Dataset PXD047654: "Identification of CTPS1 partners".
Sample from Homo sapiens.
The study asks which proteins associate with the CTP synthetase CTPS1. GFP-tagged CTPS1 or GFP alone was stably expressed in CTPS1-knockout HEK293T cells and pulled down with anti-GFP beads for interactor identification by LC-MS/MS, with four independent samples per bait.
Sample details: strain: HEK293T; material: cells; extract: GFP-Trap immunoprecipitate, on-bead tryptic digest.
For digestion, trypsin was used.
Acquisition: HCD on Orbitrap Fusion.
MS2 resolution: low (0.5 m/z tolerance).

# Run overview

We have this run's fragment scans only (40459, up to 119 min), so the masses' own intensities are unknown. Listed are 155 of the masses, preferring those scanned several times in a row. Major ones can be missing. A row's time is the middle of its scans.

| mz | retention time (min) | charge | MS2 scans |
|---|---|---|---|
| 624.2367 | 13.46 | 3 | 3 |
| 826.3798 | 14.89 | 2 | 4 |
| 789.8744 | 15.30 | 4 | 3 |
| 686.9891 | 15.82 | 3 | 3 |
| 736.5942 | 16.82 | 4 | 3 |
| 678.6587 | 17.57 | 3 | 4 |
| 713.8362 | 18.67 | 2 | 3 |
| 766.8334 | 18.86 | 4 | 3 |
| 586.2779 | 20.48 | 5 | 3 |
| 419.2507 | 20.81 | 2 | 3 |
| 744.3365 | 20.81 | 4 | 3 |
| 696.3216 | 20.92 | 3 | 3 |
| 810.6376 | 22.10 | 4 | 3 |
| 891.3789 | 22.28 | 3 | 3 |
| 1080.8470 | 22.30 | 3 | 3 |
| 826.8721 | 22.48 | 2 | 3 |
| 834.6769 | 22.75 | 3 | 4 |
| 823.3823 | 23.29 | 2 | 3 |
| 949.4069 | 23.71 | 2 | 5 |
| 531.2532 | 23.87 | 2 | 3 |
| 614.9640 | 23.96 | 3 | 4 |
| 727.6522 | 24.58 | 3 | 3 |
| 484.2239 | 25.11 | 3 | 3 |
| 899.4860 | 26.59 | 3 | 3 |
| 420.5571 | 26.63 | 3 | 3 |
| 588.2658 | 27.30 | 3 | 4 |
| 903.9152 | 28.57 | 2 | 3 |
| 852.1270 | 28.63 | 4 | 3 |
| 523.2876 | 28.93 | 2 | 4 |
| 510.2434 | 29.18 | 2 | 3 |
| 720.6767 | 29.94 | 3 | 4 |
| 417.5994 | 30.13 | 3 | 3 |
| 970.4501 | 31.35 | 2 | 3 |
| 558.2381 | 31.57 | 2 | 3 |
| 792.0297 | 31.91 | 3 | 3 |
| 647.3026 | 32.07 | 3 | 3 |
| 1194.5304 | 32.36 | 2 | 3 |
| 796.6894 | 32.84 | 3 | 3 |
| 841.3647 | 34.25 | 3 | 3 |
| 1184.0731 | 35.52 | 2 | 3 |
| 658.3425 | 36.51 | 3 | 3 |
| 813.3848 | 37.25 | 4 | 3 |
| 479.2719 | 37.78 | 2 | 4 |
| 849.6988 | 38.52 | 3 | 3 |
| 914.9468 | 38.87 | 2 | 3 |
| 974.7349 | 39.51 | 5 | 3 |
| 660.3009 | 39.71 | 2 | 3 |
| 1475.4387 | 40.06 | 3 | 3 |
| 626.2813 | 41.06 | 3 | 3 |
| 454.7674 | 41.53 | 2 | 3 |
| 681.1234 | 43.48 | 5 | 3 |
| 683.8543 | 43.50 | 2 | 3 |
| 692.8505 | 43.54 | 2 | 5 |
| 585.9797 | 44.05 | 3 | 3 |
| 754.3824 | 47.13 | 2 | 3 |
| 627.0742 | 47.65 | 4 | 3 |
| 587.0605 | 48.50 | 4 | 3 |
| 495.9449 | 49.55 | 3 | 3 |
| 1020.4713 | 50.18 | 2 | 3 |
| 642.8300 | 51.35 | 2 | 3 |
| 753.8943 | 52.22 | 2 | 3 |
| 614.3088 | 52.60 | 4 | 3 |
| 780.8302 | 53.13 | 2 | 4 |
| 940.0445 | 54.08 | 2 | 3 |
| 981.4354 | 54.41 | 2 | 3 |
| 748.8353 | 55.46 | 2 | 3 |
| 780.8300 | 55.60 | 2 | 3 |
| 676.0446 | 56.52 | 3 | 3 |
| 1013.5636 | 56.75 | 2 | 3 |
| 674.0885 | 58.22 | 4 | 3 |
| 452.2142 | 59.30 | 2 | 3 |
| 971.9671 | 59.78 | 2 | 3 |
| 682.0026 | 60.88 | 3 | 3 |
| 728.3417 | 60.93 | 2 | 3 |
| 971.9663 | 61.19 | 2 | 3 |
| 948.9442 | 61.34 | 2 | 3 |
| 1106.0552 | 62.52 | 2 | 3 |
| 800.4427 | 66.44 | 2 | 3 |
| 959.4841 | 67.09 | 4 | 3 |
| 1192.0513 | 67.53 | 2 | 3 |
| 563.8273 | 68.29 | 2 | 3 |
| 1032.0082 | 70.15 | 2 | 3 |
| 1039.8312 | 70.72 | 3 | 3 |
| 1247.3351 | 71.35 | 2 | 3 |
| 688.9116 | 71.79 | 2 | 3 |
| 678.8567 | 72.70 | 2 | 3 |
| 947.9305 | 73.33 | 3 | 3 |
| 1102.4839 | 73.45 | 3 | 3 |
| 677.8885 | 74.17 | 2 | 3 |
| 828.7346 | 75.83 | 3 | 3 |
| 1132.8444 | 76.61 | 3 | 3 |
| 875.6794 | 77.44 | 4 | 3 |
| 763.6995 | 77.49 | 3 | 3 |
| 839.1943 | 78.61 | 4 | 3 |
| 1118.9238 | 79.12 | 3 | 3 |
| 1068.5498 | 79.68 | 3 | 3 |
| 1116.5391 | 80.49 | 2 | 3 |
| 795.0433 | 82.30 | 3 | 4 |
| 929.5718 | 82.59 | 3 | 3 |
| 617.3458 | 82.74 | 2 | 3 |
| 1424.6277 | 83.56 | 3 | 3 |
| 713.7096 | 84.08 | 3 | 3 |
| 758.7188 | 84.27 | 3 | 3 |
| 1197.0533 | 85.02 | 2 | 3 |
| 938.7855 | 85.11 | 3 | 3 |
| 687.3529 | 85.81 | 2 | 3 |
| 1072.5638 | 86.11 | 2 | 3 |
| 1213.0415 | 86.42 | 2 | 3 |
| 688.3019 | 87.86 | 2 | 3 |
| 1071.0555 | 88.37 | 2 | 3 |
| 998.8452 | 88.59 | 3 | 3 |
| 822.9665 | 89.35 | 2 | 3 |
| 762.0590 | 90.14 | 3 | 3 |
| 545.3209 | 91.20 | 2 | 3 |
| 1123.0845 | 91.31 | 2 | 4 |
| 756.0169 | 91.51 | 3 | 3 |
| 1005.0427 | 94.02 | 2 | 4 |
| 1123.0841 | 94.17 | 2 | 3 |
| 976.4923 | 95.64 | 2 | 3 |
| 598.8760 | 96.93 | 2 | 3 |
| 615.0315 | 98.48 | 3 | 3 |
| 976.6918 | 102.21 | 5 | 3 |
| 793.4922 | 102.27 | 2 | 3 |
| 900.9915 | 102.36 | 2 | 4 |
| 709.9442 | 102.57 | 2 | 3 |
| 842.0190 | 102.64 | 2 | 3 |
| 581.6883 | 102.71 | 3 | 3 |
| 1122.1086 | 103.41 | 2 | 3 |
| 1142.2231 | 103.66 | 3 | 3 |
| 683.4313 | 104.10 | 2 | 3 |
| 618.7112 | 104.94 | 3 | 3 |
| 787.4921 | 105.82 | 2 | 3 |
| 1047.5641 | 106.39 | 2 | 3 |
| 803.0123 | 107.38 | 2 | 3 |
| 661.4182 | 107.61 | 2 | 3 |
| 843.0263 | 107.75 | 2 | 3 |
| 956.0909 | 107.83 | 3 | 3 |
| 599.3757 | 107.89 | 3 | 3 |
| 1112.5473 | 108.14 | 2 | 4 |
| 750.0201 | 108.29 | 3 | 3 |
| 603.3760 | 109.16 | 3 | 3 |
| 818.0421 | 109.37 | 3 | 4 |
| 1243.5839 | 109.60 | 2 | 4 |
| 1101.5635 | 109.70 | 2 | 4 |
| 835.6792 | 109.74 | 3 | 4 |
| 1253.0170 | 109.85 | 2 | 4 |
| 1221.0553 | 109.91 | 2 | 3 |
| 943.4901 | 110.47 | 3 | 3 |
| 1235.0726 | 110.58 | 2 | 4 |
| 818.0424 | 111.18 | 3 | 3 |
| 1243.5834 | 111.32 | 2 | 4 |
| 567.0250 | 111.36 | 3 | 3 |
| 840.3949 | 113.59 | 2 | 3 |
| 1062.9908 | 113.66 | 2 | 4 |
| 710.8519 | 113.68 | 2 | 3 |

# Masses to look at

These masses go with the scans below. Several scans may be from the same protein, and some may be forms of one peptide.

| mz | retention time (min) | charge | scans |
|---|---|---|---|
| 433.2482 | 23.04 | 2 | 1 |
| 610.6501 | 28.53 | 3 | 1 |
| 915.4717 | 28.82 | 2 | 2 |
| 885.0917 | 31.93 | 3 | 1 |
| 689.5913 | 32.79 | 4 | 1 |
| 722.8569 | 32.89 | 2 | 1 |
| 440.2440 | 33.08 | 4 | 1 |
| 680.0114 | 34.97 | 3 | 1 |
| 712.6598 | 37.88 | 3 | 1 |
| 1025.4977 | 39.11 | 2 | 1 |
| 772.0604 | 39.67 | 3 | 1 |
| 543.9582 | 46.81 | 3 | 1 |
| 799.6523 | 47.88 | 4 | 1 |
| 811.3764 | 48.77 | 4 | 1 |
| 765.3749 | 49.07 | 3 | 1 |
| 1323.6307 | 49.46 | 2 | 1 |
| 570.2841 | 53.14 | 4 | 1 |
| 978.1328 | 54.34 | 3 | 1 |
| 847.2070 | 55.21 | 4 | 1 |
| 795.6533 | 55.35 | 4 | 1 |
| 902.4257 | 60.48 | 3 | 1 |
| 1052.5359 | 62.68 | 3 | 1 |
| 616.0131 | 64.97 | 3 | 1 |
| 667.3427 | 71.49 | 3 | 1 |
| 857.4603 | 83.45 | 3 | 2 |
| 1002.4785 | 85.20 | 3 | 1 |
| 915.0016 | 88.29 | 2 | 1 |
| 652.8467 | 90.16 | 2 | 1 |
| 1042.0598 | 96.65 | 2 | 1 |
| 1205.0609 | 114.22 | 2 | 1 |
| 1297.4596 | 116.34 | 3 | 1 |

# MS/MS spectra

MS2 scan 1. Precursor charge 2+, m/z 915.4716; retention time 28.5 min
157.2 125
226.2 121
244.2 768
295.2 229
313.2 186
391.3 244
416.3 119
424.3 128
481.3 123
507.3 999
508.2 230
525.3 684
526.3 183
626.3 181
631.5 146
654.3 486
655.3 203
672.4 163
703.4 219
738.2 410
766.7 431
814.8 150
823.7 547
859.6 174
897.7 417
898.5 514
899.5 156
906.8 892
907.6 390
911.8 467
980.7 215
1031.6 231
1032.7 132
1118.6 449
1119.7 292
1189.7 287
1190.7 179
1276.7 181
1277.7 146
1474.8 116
Explained peaks: 157.2 a2 or y1-H2O, 416.3 y3, 631.5 y5, 738.2 y14 2+, 766.7 y15 2+, 823.7 y16 2+, 859.6 y7, 906.8 prec-H2O 2+, 1031.6 y9, 1032.7 y9 isotope, 1118.6 y10, 1119.7 y10 isotope, 1189.7 y11, 1190.7 y11 isotope, 1276.7 y12, 1277.7 y12 isotope, 1474.8 y14
Peptide call: AINGPTSASGDDISKLQR
Certainty: 0.99
Next best: n/a
Protein: RNA-binding protein FXR1 (FXR1, P51114)

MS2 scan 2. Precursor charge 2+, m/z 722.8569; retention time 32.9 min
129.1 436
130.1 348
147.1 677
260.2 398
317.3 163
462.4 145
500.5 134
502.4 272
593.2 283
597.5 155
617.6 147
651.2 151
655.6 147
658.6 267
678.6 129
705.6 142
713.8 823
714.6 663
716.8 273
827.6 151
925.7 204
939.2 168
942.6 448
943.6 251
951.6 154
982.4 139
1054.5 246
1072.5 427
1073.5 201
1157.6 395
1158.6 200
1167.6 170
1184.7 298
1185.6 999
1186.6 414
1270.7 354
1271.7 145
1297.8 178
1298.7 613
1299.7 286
Explained peaks: 129.1 y1-H2O, 147.1 y1, 260.2 y2, 462.4 y8 2+, 658.6 y11 2+, 713.8 prec-H2O 2+, 1054.5 b9-H2O, 1072.5 b9, 1073.5 b9 isotope, 1167.6 b10-H2O, 1184.7 y10-NH3, 1185.6 b10, 1186.6 b10 isotope, 1297.8 y11-H2O, 1298.7 b11, 1299.7 b11 isotope
Peptide call: ENYDRGYSSLLK
Certainty: 0.99
Next best: n/a
Protein: Probable ATP-dependent RNA helicase DDX5 (DDX5, P17844)

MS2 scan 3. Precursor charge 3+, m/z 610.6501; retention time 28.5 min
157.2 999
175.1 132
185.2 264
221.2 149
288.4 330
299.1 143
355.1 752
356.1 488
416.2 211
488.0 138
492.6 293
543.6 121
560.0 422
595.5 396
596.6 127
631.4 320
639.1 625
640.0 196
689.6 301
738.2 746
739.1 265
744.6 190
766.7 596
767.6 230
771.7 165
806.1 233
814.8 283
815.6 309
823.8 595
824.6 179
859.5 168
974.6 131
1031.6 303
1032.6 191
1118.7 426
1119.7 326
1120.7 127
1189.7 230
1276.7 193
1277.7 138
Same neutral mass as scan 1, in a different charge state and at about the same time. Recurring here: that scan's y7, y9, y10, y11, y12, y14 2+, y15 2+ and y16 2+.
Explained peaks: 157.2 a2 or y1-H2O, 175.1 y1, 185.2 b2, 299.1 b3, 416.2 y3, 488.0 y8 2+, 492.6 y14 3+, 543.6 b12 2+ or y16-H2O 3+, 560.0 y10 2+, 595.5 y11 2+, 631.4 y5, 639.1 y12 2+, 689.6 y13 2+, 738.2 y14 2+, 744.6 y6, 766.7 y15 2+, 823.8 y16 2+, 859.5 y7, 974.6 y8, 1031.6 y9, 1032.6 y9 isotope, 1118.7 y10, 1119.7 y10 isotope, 1189.7 y11, 1276.7 y12, 1277.7 y12 isotope
Peptide call: AINGPTSASGDDISKLQR
Certainty: 0.99
Next best: n/a
Protein: RNA-binding protein FXR1 (FXR1, P51114)

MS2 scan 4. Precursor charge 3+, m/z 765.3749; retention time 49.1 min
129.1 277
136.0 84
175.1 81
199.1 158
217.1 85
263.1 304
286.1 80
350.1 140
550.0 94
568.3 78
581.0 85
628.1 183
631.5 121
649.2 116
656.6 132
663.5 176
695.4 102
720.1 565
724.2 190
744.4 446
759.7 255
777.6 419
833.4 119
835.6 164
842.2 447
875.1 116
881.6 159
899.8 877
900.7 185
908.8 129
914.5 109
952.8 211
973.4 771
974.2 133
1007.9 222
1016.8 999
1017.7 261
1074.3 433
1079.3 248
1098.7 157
Explained peaks: 129.1 y1-H2O, 263.1 b2, 286.1 y2-NH3, 350.1 b3, 550.0 y10 2+, 628.1 y11 2+, 631.5 y5, 649.2 y17 3+, 663.5 y12 2+, 720.1 y13 2+, 744.4 y6, 759.7 prec-H2O 3+, 777.6 y14 2+, 842.2 y15 2+, 899.8 y16 2+, 914.5 y8, 973.4 y17 2+, 1016.8 y18 2+, 1074.3 y19 2+, 1098.7 y10
Peptide call: M(+15.99)DSFDEDLARPSGLLAQERK
Certainty: 0.99
Next best: n/a
Protein: Thyroid hormone receptor-associated protein 3 (THRAP3, Q9Y2W1)

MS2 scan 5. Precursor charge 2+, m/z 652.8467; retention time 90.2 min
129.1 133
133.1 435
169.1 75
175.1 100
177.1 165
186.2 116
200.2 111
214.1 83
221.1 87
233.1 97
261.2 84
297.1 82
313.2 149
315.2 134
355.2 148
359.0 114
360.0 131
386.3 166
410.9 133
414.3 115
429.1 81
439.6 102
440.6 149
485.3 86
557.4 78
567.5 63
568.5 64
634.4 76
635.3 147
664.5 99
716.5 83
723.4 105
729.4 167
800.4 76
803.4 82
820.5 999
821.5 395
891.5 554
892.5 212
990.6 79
Explained peaks: 169.1 b2-NH3, 175.1 y1, 186.2 b2, 410.9 b8 2+, 414.3 y4, 485.3 y5, 723.4 b7, 729.4 y7, 803.4 b8-NH3, 820.5 b8, 821.5 b8 isotope, 891.5 b9, 892.5 b9 isotope
Peptide call: GQVGPHFPAAPAR
Certainty: 0.95
Next best: n/a
Protein: Zinc finger protein 783 (ZNF783, Q6ZMS7)

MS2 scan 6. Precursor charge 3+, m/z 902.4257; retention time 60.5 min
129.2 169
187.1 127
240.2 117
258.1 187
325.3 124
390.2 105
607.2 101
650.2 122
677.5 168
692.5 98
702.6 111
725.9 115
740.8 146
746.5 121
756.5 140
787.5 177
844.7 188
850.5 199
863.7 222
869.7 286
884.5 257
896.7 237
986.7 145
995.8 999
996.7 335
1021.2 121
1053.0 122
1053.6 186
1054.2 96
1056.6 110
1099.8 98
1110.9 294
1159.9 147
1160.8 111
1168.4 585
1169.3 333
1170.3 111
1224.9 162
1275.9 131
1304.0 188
Explained peaks: 129.2 a2 or y1-H2O, 240.2 b3-H2O, 258.1 b3, 390.2 y3, 677.5 y6, 702.6 y17 3+, 740.8 y18 3+, 850.5 y21 3+, 869.7 y22 3+, 896.7 prec-H2O 3+, 986.7 y16-H2O 2+, 995.8 y16 2+, 1053.0 y17 2+, 1056.6 y9, 1110.9 y18 2+, 1168.4 y19 2+, 1224.9 y20 2+, 1304.0 y22 2+
Peptide call: VGTIDDDPEYRKFLESYATDNEK
Certainty: 0.90
Next best: n/a
Protein: Regulator of nonsense transcripts 3B (UPF3B, Q9BZI7)

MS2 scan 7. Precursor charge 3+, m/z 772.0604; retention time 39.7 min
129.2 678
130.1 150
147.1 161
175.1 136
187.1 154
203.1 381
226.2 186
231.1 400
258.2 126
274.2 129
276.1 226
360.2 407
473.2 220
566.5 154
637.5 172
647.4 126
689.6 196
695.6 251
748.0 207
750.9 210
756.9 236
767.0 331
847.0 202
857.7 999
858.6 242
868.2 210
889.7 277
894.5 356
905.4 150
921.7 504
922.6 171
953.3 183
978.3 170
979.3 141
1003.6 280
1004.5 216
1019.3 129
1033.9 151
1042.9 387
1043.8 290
Explained peaks: 129.2 y1-H2O, 147.1 y1, 203.1 a2, 231.1 b2, 258.2 y2-H2O, 276.1 y2, 360.2 b3, 473.2 b4, 566.5 y9 2+, 637.5 b16 3+, 647.4 y5, 695.6 y11 2+ or y17 3+, 857.7 y14 2+, 921.7 y15 2+, 978.3 y16 2+, 1003.6 y8, 1004.5 y8 isotope, 1042.9 y17 2+
Peptide call: TEELKPQVEEKNLEELEEK
Certainty: 0.99
Next best: n/a
Protein: Ras GTPase-activating protein-binding protein 2 (G3BP2, Q9UN86)

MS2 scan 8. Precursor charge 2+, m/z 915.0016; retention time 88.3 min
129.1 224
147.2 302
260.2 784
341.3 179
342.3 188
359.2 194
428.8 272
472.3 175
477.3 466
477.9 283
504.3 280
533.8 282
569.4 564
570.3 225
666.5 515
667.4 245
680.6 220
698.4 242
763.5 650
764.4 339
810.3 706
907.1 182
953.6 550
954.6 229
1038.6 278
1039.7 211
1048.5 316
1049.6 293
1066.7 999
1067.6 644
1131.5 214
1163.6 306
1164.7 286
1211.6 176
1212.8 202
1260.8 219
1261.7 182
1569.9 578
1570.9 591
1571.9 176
Explained peaks: 129.1 y1-H2O, 147.2 y1, 260.2 y2, 472.3 y4, 477.3 b8 2+, 533.8 b9 2+, 569.4 y5 or b5, 666.5 y6, 667.4 y6 isotope, 698.4 b6, 763.5 y7, 764.4 y7 isotope, 810.3 y14 2+, 953.6 b8, 954.6 b8 isotope, 1038.6 a9, 1048.5 b9-H2O, 1066.7 b9, 1067.6 b9 isotope, 1131.5 y10, 1163.6 b10, 1260.8 y11 or b11, 1569.9 b14, 1570.9 b14 isotope
Peptide call: (-17.03)-QVPFNEVRLPPPPDIK
Certainty: 0.99
Next best: n/a
Protein: RNA-binding protein FXR1 (FXR1, P51114)

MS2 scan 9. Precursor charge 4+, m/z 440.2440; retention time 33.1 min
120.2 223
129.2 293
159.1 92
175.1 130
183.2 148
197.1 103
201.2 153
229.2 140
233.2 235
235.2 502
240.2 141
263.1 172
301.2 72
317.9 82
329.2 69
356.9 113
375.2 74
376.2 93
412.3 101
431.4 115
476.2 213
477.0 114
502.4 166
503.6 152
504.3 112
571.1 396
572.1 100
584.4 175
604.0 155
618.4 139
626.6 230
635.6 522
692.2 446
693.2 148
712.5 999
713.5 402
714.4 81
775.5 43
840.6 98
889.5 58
Explained peaks: 120.2 immonium F, 129.2 y1-H2O, 201.2 a2, 229.2 b2, 356.9 y6 2+, 376.2 b3, 431.4 y3, 502.4 y4, 571.1 y10 2+, 618.4 b5, 626.6 y11-H2O 2+, 635.6 y11 2+, 692.2 y12 2+, 712.5 y6, 713.5 y6 isotope, 840.6 y7
Peptide call: LDFLEGDQKPLAQRK
Certainty: 0.99
Next best: n/a
Protein: Probable rRNA-processing protein EBP2 (EBNA1BP2, Q99848)

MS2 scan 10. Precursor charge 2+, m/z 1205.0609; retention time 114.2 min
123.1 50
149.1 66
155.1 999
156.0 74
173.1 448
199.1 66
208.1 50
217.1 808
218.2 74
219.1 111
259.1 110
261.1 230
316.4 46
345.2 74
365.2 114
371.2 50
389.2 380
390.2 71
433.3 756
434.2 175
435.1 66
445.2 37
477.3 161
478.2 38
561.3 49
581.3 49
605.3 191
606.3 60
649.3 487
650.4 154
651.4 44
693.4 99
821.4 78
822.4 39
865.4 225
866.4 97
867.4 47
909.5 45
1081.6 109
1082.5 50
Explained peaks: -
Peptide call: no reliable match

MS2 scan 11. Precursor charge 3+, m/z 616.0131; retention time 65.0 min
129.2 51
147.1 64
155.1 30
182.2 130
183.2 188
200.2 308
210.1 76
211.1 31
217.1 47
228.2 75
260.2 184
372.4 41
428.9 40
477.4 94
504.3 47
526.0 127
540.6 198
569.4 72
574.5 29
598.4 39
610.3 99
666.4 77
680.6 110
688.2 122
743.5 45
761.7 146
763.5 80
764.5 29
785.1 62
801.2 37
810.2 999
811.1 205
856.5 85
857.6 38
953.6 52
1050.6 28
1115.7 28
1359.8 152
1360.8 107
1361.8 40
Against scan 8, the neutral mass is about 17.03 Da heavier. Shared peaks include that scan's y1, y2, y6, y7 and y14 2+.
Explained peaks: 129.2 y1-H2O, 147.1 y1, 200.2 a2, 210.1 b2-H2O, 228.2 b2, 260.2 y2, 540.6 y14 3+, 569.4 y5, 610.3 prec-H2O 3+, 666.4 y6, 688.2 y12 2+ or b12 2+, 761.7 y13 2+, 763.5 y7, 764.5 y7 isotope, 785.1 b14-H2O 2+, 810.2 y14 2+, 953.6 b8-NH3
Peptide call: QVPFNEVRLPPPPDIK
Certainty: 0.99
Next best: n/a
Protein: RNA-binding protein FXR1 (FXR1, P51114)

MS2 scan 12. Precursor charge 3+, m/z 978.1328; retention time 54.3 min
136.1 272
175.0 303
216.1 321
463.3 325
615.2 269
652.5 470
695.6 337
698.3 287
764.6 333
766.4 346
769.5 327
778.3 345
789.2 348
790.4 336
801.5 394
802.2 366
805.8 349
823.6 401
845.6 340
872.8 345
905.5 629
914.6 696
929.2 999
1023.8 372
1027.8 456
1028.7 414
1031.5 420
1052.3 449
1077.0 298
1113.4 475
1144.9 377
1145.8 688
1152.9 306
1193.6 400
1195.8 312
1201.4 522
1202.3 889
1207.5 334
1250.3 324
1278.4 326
Explained peaks: 136.1 immonium Y, 175.0 y1, 216.1 b2, 698.3 y6, 766.4 y13 2+, 1023.8 y9 or y18 2+, 1152.9 y21 2+
Peptide call: SQYYSTVGGSHPHSEQ(+0.98)YPDLLPLEAR
Certainty: 0.25
Next best: SQYYSTVGGSHPHSEQYPDLLPLEAR via the M+1 peak - 0.15
Protein: Dynamin-binding protein (DNMBP, Q6XZF7), if the peptide is right

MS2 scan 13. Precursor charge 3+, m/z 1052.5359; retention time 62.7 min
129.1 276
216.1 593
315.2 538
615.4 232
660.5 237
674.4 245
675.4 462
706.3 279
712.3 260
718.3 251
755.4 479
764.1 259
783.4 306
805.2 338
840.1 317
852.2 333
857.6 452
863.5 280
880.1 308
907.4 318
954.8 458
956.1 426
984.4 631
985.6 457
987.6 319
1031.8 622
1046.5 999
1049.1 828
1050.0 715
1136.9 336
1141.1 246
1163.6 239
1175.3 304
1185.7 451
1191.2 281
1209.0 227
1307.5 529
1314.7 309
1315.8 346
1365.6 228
Explained peaks: 315.2 b3, 615.4 y16 3+, 675.4 y5, 712.3 b14-H2O 2+, 857.6 b8, 1046.5 prec-H2O 3+, 1049.1 y19 2+, 1141.1 y21-H2O 2+, 1185.7 y10, 1314.7 y11
Peptide call: KADVSEQVSN(+0.98)GPVESVTLENSPLVWKEGR
Certainty: 0.75
Next best: KADVSEQVSNGPVESVTLENSPLVWKEGR via the M+1 peak - 0.05
Protein: Striatin-4 (STRN4, Q9NRL3), if the peptide is right

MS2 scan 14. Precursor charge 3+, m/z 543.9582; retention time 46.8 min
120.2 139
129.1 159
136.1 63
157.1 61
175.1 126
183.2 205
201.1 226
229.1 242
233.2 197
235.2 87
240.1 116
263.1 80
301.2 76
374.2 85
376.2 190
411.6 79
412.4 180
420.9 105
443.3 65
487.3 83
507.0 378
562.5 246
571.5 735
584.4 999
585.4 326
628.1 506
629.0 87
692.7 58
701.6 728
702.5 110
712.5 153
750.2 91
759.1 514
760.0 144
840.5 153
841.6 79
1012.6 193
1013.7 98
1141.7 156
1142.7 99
Compared with scan 9, this peptide measures about 128.09 Da lighter. Shared peaks include that scan's b2 and b3. Moved by the same mass, divided by the ion's charge: scan 9's y4 to 374.2 (y3 here), y6 to 584.4 (y5 here), y7 to 712.5 (y6 here), y10 2+ to 507.0 (y9 2+ here), y11 2+ to 571.5 (y10 2+ here).
Explained peaks: 120.2 immonium F, 157.1 y1-H2O, 175.1 y1, 201.1 a2, 229.1 b2, 374.2 y3, 376.2 b3, 420.9 y7 2+, 487.3 y4, 507.0 y9 2+, 562.5 y10-H2O 2+, 571.5 y10 2+, 584.4 y5, 585.4 y5 isotope, 628.1 y11 2+, 692.7 y12-H2O 2+, 701.6 y12 2+, 712.5 y6, 759.1 y13 2+, 840.5 y7, 841.6 y7 isotope, 1012.6 y9, 1013.7 y9 isotope, 1141.7 y10, 1142.7 y10 isotope
Peptide call: LDFLEGDQKPLAQR
Certainty: 0.99
Next best: n/a
Protein: Probable rRNA-processing protein EBP2 (EBNA1BP2, Q99848)

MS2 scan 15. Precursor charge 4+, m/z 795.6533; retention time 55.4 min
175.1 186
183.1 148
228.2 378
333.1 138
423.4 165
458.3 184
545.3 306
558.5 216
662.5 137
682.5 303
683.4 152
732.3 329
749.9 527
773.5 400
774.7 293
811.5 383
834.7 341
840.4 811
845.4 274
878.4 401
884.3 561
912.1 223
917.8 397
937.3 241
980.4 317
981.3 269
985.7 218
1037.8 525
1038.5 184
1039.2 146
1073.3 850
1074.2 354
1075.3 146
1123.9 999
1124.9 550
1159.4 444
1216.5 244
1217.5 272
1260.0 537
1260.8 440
Explained peaks: 175.1 y1, 228.2 b2, 423.4 y7 2+, 458.3 y4, 545.3 y5, 558.5 y15 3+, 662.5 b6, 682.5 y6, 683.4 y6 isotope, 732.3 b7-NH3, 840.4 y24 3+, 845.4 y7, 917.8 y26 3+, 937.3 y17 2+ or b18 2+, 980.4 y18 2+, 1037.8 y19 2+, 1073.3 y20 2+, 1123.9 y21 2+, 1216.5 y23 2+, 1260.0 y24 2+
Peptide call: LNTTTMSNATANSSIRPIFGGTVYHSPVSR
Certainty: 0.99
Next best: n/a
Protein: Protein regulator of cytokinesis 1 (PRC1, O43663)

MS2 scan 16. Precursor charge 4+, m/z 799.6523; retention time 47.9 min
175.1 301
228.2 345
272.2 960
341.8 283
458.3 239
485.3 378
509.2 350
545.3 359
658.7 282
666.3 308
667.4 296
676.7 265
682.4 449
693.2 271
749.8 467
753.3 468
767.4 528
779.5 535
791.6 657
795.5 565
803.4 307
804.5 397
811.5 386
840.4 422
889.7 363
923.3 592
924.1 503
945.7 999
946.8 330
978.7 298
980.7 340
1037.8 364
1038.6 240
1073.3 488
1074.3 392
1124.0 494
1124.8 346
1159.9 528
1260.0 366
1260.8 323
Relative to scan 15, the neutral mass is about 16.00 Da heavier. Shared peaks include that scan's y4, y5, y6, y18 2+, y19 2+, y20 2+, y21 2+ and y24 2+.
Explained peaks: 175.1 y1, 228.2 b2, 341.8 y6 2+, 458.3 y4, 545.3 y5, 682.4 y6, 749.8 y21 3+, 795.5 prec-H2O 4+, 840.4 b16 2+ or y24 3+, 945.7 b18 2+, 980.7 y18 2+, 1037.8 y19 2+, 1073.3 y20 2+, 1124.0 y21 2+, 1260.0 y24 2+
Peptide call: LNTTTM(+15.99)SNATANSSIRPIFGGTVYHSPVSR
Certainty: 0.99
Next best: n/a
Protein: Protein regulator of cytokinesis 1 (PRC1, O43663)

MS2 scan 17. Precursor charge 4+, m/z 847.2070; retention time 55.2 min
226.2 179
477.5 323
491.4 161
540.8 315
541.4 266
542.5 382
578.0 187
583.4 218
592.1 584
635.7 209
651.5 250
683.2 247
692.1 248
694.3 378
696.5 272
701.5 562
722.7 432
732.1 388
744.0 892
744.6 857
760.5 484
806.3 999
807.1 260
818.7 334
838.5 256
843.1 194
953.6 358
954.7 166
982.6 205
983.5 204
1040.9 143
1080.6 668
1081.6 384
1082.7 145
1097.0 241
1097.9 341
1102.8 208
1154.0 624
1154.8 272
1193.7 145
Explained peaks: 491.4 y4, 540.8 y9 2+, 542.5 b10 2+, 592.1 b11 2+, 635.7 b12 2+ or y16 3+, 651.5 b18 3+, 692.1 b13 2+, 694.3 b19 3+, 701.5 y6, 732.1 b20 3+, 806.3 b15 2+, 982.6 y9-H3PO4, 1040.9 b19 2+, 1080.6 y9, 1081.6 y9 isotope, 1097.0 b20 2+, 1102.8 y19 2+, 1154.0 b21 2+, 1193.7 y10
Peptide call: IGPKKPLPDHVSIVEPKDEILPTT(+79.97)PISEQK
Certainty: 0.70
Next best: IGPKKPLPDHVSIVEPKDEILPT(+79.97)TPISEQK - 0.15
Protein: Small ribosomal subunit protein uS3 (RPS3, P23396)

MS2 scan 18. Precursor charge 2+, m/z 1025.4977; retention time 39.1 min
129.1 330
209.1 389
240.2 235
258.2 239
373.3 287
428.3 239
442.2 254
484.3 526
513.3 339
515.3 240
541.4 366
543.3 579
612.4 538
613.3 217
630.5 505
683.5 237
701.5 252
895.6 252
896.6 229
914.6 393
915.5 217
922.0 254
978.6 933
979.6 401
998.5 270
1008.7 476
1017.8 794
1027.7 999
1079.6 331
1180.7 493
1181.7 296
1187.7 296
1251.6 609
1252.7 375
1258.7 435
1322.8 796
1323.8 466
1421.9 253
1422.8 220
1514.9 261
Explained peaks: 209.1 b2, 683.5 b12-H2O 2+, 895.6 y7
Peptide call: HAAKELFNEDVEEVTYR
Certainty: 0.60
Next best: n/a
Protein: Nuclear prelamin A recognition factor (NARF, Q9UHQ1), if the peptide is right

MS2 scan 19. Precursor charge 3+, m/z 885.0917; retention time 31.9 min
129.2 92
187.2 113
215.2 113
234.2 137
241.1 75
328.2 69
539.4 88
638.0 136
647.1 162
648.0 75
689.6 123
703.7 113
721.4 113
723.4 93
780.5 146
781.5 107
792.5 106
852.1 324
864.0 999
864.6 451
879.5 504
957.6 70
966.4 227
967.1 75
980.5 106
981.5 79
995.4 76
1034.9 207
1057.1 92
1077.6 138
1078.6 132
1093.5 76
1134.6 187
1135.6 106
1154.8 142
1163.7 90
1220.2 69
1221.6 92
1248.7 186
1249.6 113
Explained peaks: 129.2 y1-H2O, 187.2 a2, 215.2 b2, 234.2 y2, 328.2 b3, 539.4 y11 2+, 647.1 b12 2+, 703.7 b13 2+, 721.4 y7, 723.4 b6, 780.5 b7, 792.5 y8, 879.5 y9, 966.4 y20 2+, 980.5 y10, 981.5 y10 isotope, 1034.9 y21 2+, 1077.6 y11, 1093.5 b10, 1134.6 y12, 1135.6 y12 isotope, 1163.7 y23 2+, 1220.2 y24 2+, 1221.6 b11, 1248.7 y13, 1249.6 y13 isotope
Peptide call: DVIEEHGPSEKAINGPTSASGDDISK
Certainty: 0.99
Next best: n/a
Protein: RNA-binding protein FXR1 (FXR1, P51114)

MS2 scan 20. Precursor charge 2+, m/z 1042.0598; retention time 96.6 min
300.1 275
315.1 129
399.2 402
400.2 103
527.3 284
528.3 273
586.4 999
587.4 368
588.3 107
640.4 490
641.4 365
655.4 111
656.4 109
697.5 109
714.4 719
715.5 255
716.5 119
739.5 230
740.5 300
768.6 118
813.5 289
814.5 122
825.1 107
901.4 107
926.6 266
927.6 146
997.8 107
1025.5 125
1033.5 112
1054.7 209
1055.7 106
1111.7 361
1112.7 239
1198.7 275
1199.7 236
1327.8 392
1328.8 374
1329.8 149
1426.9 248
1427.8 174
Explained peaks: -
Peptide call: unidentified

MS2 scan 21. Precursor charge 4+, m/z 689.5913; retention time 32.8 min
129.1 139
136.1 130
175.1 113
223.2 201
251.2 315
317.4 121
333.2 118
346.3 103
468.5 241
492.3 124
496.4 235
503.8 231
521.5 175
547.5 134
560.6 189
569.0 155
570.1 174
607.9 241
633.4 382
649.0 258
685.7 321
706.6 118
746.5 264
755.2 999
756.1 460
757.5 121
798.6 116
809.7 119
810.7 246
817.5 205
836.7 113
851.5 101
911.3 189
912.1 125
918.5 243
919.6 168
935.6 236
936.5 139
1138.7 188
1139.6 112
Explained peaks: 136.1 immonium Y, 175.1 y1, 223.2 a2, 251.2 b2, 317.4 y5 2+, 333.2 y3, 346.3 b3-H2O or b6 2+, 468.5 b8 2+, 492.3 b4, 496.4 y4, 503.8 y14 3+, 560.6 b10 2+, 570.1 y10 2+, 633.4 y5, 649.0 y12 2+, 706.6 y13 2+, 746.5 y6, 755.2 y14 2+, 809.7 b15 2+, 817.5 y7, 911.3 y17 2+, 918.5 y8, 935.6 b8, 936.5 b8 isotope, 1138.7 y10, 1139.6 y10 isotope
Peptide call: HLIQKAEDPSQPDSAGYTALHYASR
Certainty: 0.99
Next best: n/a
Protein: Ankyrin repeat domain-containing protein 39 (ANKRD39, Q53RE8)

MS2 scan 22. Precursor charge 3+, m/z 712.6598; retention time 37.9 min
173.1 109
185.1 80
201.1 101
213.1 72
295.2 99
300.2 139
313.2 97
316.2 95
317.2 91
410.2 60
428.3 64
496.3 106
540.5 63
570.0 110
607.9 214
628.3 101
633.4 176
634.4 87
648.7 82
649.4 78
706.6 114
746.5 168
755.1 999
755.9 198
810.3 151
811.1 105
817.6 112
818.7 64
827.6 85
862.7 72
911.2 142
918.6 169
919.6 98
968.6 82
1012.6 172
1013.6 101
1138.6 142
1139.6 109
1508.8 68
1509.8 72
Compared with scan 21, this peptide measures about 619.38 Da lighter. Recurring here: scan 21's y7, y8, y10, y10 2+, y12 2+, y13 2+, y14 2+ and y17 2+. Shifted by that mass: that scan's b8 to 316.2 (b3 here).
Explained peaks: 173.1 a2, 201.1 b2, 316.2 b3, 496.3 y4, 570.0 y10 2+, 607.9 y17 3+, 628.3 b6, 633.4 y5, 634.4 y5 isotope, 648.7 y12 2+, 706.6 y13 2+, 746.5 y6, 755.1 y14 2+, 817.6 y7, 818.7 y7 isotope, 862.7 y16 2+, 911.2 y17 2+, 918.6 y8, 919.6 y8 isotope, 968.6 y18 2+, 1138.6 y10, 1139.6 y10 isotope, 1508.8 y14, 1509.8 y14 isotope
Peptide call: AEDPSQPDSAGYTALHYASR
Certainty: 0.99
Next best: n/a
Protein: Ankyrin repeat domain-containing protein 39 (ANKRD39, Q53RE8)

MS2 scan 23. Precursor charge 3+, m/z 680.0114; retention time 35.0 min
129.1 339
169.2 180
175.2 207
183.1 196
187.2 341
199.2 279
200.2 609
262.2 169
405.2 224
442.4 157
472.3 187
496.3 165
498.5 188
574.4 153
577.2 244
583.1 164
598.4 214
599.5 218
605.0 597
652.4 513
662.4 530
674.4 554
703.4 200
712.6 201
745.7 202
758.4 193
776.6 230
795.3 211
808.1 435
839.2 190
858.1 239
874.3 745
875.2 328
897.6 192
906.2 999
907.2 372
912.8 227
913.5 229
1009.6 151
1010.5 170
Explained peaks: -
Peptide call: none found

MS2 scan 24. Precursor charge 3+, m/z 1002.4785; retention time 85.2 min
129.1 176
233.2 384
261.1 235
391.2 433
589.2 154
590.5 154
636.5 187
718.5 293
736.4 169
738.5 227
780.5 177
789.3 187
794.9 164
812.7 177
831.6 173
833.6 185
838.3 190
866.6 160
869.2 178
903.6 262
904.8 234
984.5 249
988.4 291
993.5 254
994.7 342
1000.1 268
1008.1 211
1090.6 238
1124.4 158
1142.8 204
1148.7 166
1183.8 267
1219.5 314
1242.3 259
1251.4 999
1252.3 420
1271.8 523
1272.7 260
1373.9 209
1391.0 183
Explained peaks: 129.1 y1-H2O, 233.2 a2, 261.1 b2, 589.2 y5, 636.5 y11 2+, 718.5 y6, 812.7 b7, 831.6 y7, 1183.8 y21 2+, 1271.8 y11, 1272.7 y11 isotope
Peptide call: FLESYATDNEKM(+15.99)TSTPETLLEEIEAK
Certainty: 0.90
Next best: n/a
Protein: Regulator of nonsense transcripts 3B (UPF3B, Q9BZI7)

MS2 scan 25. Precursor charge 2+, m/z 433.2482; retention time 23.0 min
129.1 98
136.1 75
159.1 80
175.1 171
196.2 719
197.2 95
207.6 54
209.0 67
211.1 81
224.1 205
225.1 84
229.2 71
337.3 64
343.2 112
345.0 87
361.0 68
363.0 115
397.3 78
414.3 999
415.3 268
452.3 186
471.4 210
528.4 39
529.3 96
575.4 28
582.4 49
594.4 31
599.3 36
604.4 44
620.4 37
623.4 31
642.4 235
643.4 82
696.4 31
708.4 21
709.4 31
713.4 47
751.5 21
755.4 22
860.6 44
Explained peaks: 136.1 immonium Y, 175.1 y1, 397.3 b4-NH3, 414.3 b4, 415.3 b4 isotope, 452.3 y4, 471.4 b5, 528.4 b6
Peptide call: AKITGGYR
Certainty: 0.85
Next best: n/a
Protein: ADP-ribose glycohydrolase MACROD1 (MACROD1, Q9BQ69)

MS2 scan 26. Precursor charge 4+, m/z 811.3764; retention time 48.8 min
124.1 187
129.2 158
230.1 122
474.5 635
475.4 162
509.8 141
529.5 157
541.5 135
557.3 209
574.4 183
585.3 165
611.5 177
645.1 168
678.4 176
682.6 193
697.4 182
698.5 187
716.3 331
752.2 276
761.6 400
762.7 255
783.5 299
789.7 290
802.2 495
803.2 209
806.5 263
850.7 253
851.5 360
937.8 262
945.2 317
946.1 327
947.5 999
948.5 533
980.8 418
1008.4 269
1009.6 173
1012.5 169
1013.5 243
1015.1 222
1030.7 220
Explained peaks: -
Peptide call: unidentified

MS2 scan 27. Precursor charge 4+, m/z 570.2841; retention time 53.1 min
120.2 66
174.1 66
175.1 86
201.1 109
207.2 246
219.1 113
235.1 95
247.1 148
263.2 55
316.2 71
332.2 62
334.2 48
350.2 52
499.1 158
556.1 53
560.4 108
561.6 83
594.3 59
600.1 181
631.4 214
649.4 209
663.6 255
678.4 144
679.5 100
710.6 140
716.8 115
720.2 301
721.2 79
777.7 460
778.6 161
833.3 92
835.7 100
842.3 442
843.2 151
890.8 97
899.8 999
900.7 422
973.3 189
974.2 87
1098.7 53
Relative to scan 4, this peptide measures about 16.00 Da lighter. Shared peaks include scan 4's y10, y12 2+, y13 2+, y14 2+, y15 2+, y16 2+, y17 2+ and y17 3+. Shifted by that mass: that scan's b2 to 247.1, b3 to 334.2.
Explained peaks: 120.2 immonium F, 219.1 a2, 247.1 b2, 334.2 b3, 560.4 y4, 600.1 y16 3+, 631.4 y5, 649.4 y17 3+, 663.6 y12 2+, 678.4 y18 3+, 716.8 y19 3+, 720.2 y13 2+, 777.7 y14 2+, 842.3 y15 2+, 899.8 y16 2+, 973.3 y17 2+, 1098.7 y10
Peptide call: MDSFDEDLARPSGLLAQERK
Certainty: 0.99
Next best: n/a
Protein: Thyroid hormone receptor-associated protein 3 (THRAP3, Q9Y2W1)

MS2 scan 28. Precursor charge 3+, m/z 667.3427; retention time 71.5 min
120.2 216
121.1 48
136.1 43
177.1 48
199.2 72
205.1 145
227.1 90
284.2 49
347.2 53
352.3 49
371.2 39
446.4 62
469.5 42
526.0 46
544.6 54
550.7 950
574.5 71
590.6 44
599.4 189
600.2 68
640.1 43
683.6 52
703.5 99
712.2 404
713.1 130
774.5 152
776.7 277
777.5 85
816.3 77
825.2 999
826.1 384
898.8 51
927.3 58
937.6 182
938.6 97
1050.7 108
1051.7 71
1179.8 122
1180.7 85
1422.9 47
Explained peaks: 120.2 immonium F, 136.1 immonium Y, 177.1 a2, 205.1 b2, 347.2 y3, 352.3 b3, 446.4 y4, 526.0 y9 2+, 550.7 y15 3+, 574.5 y5, 590.6 y10 2+, 599.4 y16 3+, 640.1 y11 2+, 683.6 y12 2+, 703.5 y6, 712.2 y13 2+, 774.5 y7, 776.7 y14 2+, 825.2 y15 2+, 898.8 y16 2+, 927.3 y17 2+, 937.6 y8, 938.6 y8 isotope, 1050.7 y9, 1051.7 y9 isotope, 1179.8 y10, 1180.7 y10 isotope, 1422.9 y13
Peptide call: FGFPEGSVELYAEKVATR
Certainty: 0.99
Next best: n/a
Protein: Small ribosomal subunit protein uS3 (RPS3, P23396)

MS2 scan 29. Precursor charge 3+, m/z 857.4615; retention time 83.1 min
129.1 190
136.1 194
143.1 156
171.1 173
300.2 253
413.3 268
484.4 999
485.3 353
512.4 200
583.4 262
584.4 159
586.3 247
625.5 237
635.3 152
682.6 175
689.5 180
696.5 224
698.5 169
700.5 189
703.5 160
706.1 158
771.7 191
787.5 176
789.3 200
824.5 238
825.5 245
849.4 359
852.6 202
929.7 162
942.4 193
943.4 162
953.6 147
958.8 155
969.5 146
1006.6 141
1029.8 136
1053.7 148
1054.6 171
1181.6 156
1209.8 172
Explained peaks: 143.1 a2, 171.1 b2, 300.2 b3, 413.3 b4, 484.4 y4, 485.3 y4 isotope, 512.4 b5, 583.4 y5, 689.5 y12-H2O 2+, 696.5 y6, 698.5 y12 2+, 700.5 b7, 824.5 y7, 1053.7 y9, 1181.6 y10
Peptide call: AVEIVTSTSAESVDQTQQLVPLVR
Certainty: 0.99
Next best: n/a
Protein: Isoform 6 of Zinc finger protein 638 (ZNF638, Q14966-6)

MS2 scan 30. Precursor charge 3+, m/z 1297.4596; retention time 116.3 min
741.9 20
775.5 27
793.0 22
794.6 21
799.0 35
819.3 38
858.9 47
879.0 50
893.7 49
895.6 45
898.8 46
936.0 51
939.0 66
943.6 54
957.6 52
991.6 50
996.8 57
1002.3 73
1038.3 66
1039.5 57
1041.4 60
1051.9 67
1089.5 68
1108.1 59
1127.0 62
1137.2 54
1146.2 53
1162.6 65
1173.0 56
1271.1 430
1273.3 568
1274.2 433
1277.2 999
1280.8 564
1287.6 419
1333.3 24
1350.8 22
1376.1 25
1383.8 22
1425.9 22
Explained peaks: -
Peptide call: none found

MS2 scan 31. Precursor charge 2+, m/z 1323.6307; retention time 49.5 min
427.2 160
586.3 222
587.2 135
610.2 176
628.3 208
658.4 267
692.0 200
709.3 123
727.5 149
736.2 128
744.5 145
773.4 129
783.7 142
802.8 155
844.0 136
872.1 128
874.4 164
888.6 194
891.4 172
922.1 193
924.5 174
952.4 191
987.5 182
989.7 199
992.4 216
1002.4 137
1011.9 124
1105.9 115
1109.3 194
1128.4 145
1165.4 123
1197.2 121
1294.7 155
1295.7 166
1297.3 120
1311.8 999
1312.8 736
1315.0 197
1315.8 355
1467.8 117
Explained peaks: 427.2 y4-H2O, 628.3 b6-NH3, 658.4 y6, 744.5 b7, 773.4 y7, 1294.7 y12-NH3, 1311.8 y12, 1312.8 y12 isotope, 1315.0 prec-H2O 2+, 1467.8 y14
Peptide call: AENNSEVGASGYGVPGPTWDRGANLK
Certainty: 0.90
Next best: n/a
Protein: ATP-dependent RNA helicase A (DHX9, Q08211)

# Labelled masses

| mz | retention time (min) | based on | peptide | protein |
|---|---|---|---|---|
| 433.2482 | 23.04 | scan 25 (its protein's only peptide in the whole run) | AKITGGYR | MACROD1 (rests on one peptide) |
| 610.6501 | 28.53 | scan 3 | AINGPTSASGDDISKLQR | FXR1 |
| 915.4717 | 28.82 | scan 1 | AINGPTSASGDDISKLQR | FXR1 |
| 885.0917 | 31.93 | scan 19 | DVIEEHGPSEKAINGPTSASGDDISK | FXR1 |
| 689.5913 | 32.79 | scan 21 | HLIQKAEDPSQPDSAGYTALHYASR | ANKRD39 |
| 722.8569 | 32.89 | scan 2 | ENYDRGYSSLLK | DDX5 |
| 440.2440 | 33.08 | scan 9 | LDFLEGDQKPLAQRK | EBNA1BP2 |
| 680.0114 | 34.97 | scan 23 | unknown | - |
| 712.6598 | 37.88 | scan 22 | AEDPSQPDSAGYTALHYASR | ANKRD39 |
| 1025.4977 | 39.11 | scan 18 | HAAKELFNEDVEEVTYR (uncertain) | NARF, if the peptide is right |
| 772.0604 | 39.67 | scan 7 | TEELKPQVEEKNLEELEEK | G3BP2 |
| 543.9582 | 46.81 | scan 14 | LDFLEGDQKPLAQR | EBNA1BP2 |
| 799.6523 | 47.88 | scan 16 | LNTTTM(+15.99)SNATANSSIRPIFGGTVYHSPVSR | PRC1 |
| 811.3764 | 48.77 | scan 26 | unknown | - |
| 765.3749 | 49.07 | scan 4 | M(+15.99)DSFDEDLARPSGLLAQERK | THRAP3 |
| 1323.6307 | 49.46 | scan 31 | AENNSEVGASGYGVPGPTWDRGANLK | DHX9 |
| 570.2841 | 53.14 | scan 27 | MDSFDEDLARPSGLLAQERK | THRAP3 |
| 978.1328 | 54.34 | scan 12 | SQYYSTVGGSHPHSEQ(+0.98)YPDLLPLEAR (only a guess) | DNMBP, if the peptide is right |
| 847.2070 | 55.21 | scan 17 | IGPKKPLPDHVSIVEPKDEILPTT(+79.97)PISEQK (site uncertain) | RPS3 |
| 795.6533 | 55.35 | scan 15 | LNTTTMSNATANSSIRPIFGGTVYHSPVSR | PRC1 |
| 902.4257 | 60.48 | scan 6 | VGTIDDDPEYRKFLESYATDNEK | UPF3B |
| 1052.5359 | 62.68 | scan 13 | KADVSEQVSN(+0.98)GPVESVTLENSPLVWKEGR (uncertain) | STRN4, if the peptide is right |
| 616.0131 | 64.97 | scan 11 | QVPFNEVRLPPPPDIK | FXR1 |
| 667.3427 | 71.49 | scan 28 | FGFPEGSVELYAEKVATR | RPS3 |
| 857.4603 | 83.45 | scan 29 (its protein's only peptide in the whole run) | AVEIVTSTSAESVDQTQQLVPLVR | ZNF638 (rests on one peptide) |
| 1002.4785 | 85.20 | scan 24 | FLESYATDNEKM(+15.99)TSTPETLLEEIEAK | UPF3B |
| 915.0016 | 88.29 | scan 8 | (-17.03)-QVPFNEVRLPPPPDIK | FXR1 |
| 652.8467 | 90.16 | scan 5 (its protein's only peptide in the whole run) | GQVGPHFPAAPAR | ZNF783 (rests on one peptide) |
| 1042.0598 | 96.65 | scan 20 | unknown | - |
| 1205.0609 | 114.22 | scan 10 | unknown | - |
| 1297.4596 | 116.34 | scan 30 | unknown | - |

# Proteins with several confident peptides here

- Scans 1, 3, 8, 11 and 19: 3 peptides of RNA-binding protein FXR1 (FXR1, P51114). These scans cover residues 41-56 and 568-596 of its 621 residues.
- Scans 6 and 24: 2 peptides of Regulator of nonsense transcripts 3B (UPF3B, Q9BZI7). These scans cover residues 151-188 of its 483 residues.
- Scans 9 and 14: 2 peptides of Probable rRNA-processing protein EBP2 (EBNA1BP2, Q99848). These scans cover residues 210-224 of its 306 residues.
- Scans 17 and 28: 2 peptides of Small ribosomal subunit protein uS3 (RPS3, P23396). These scans cover residues 77-94 and 198-227 of its 243 residues.
- Scans 21 and 22: 2 peptides of Ankyrin repeat domain-containing protein 39 (ANKRD39, Q53RE8). These scans cover residues 49-73 of its 183 residues.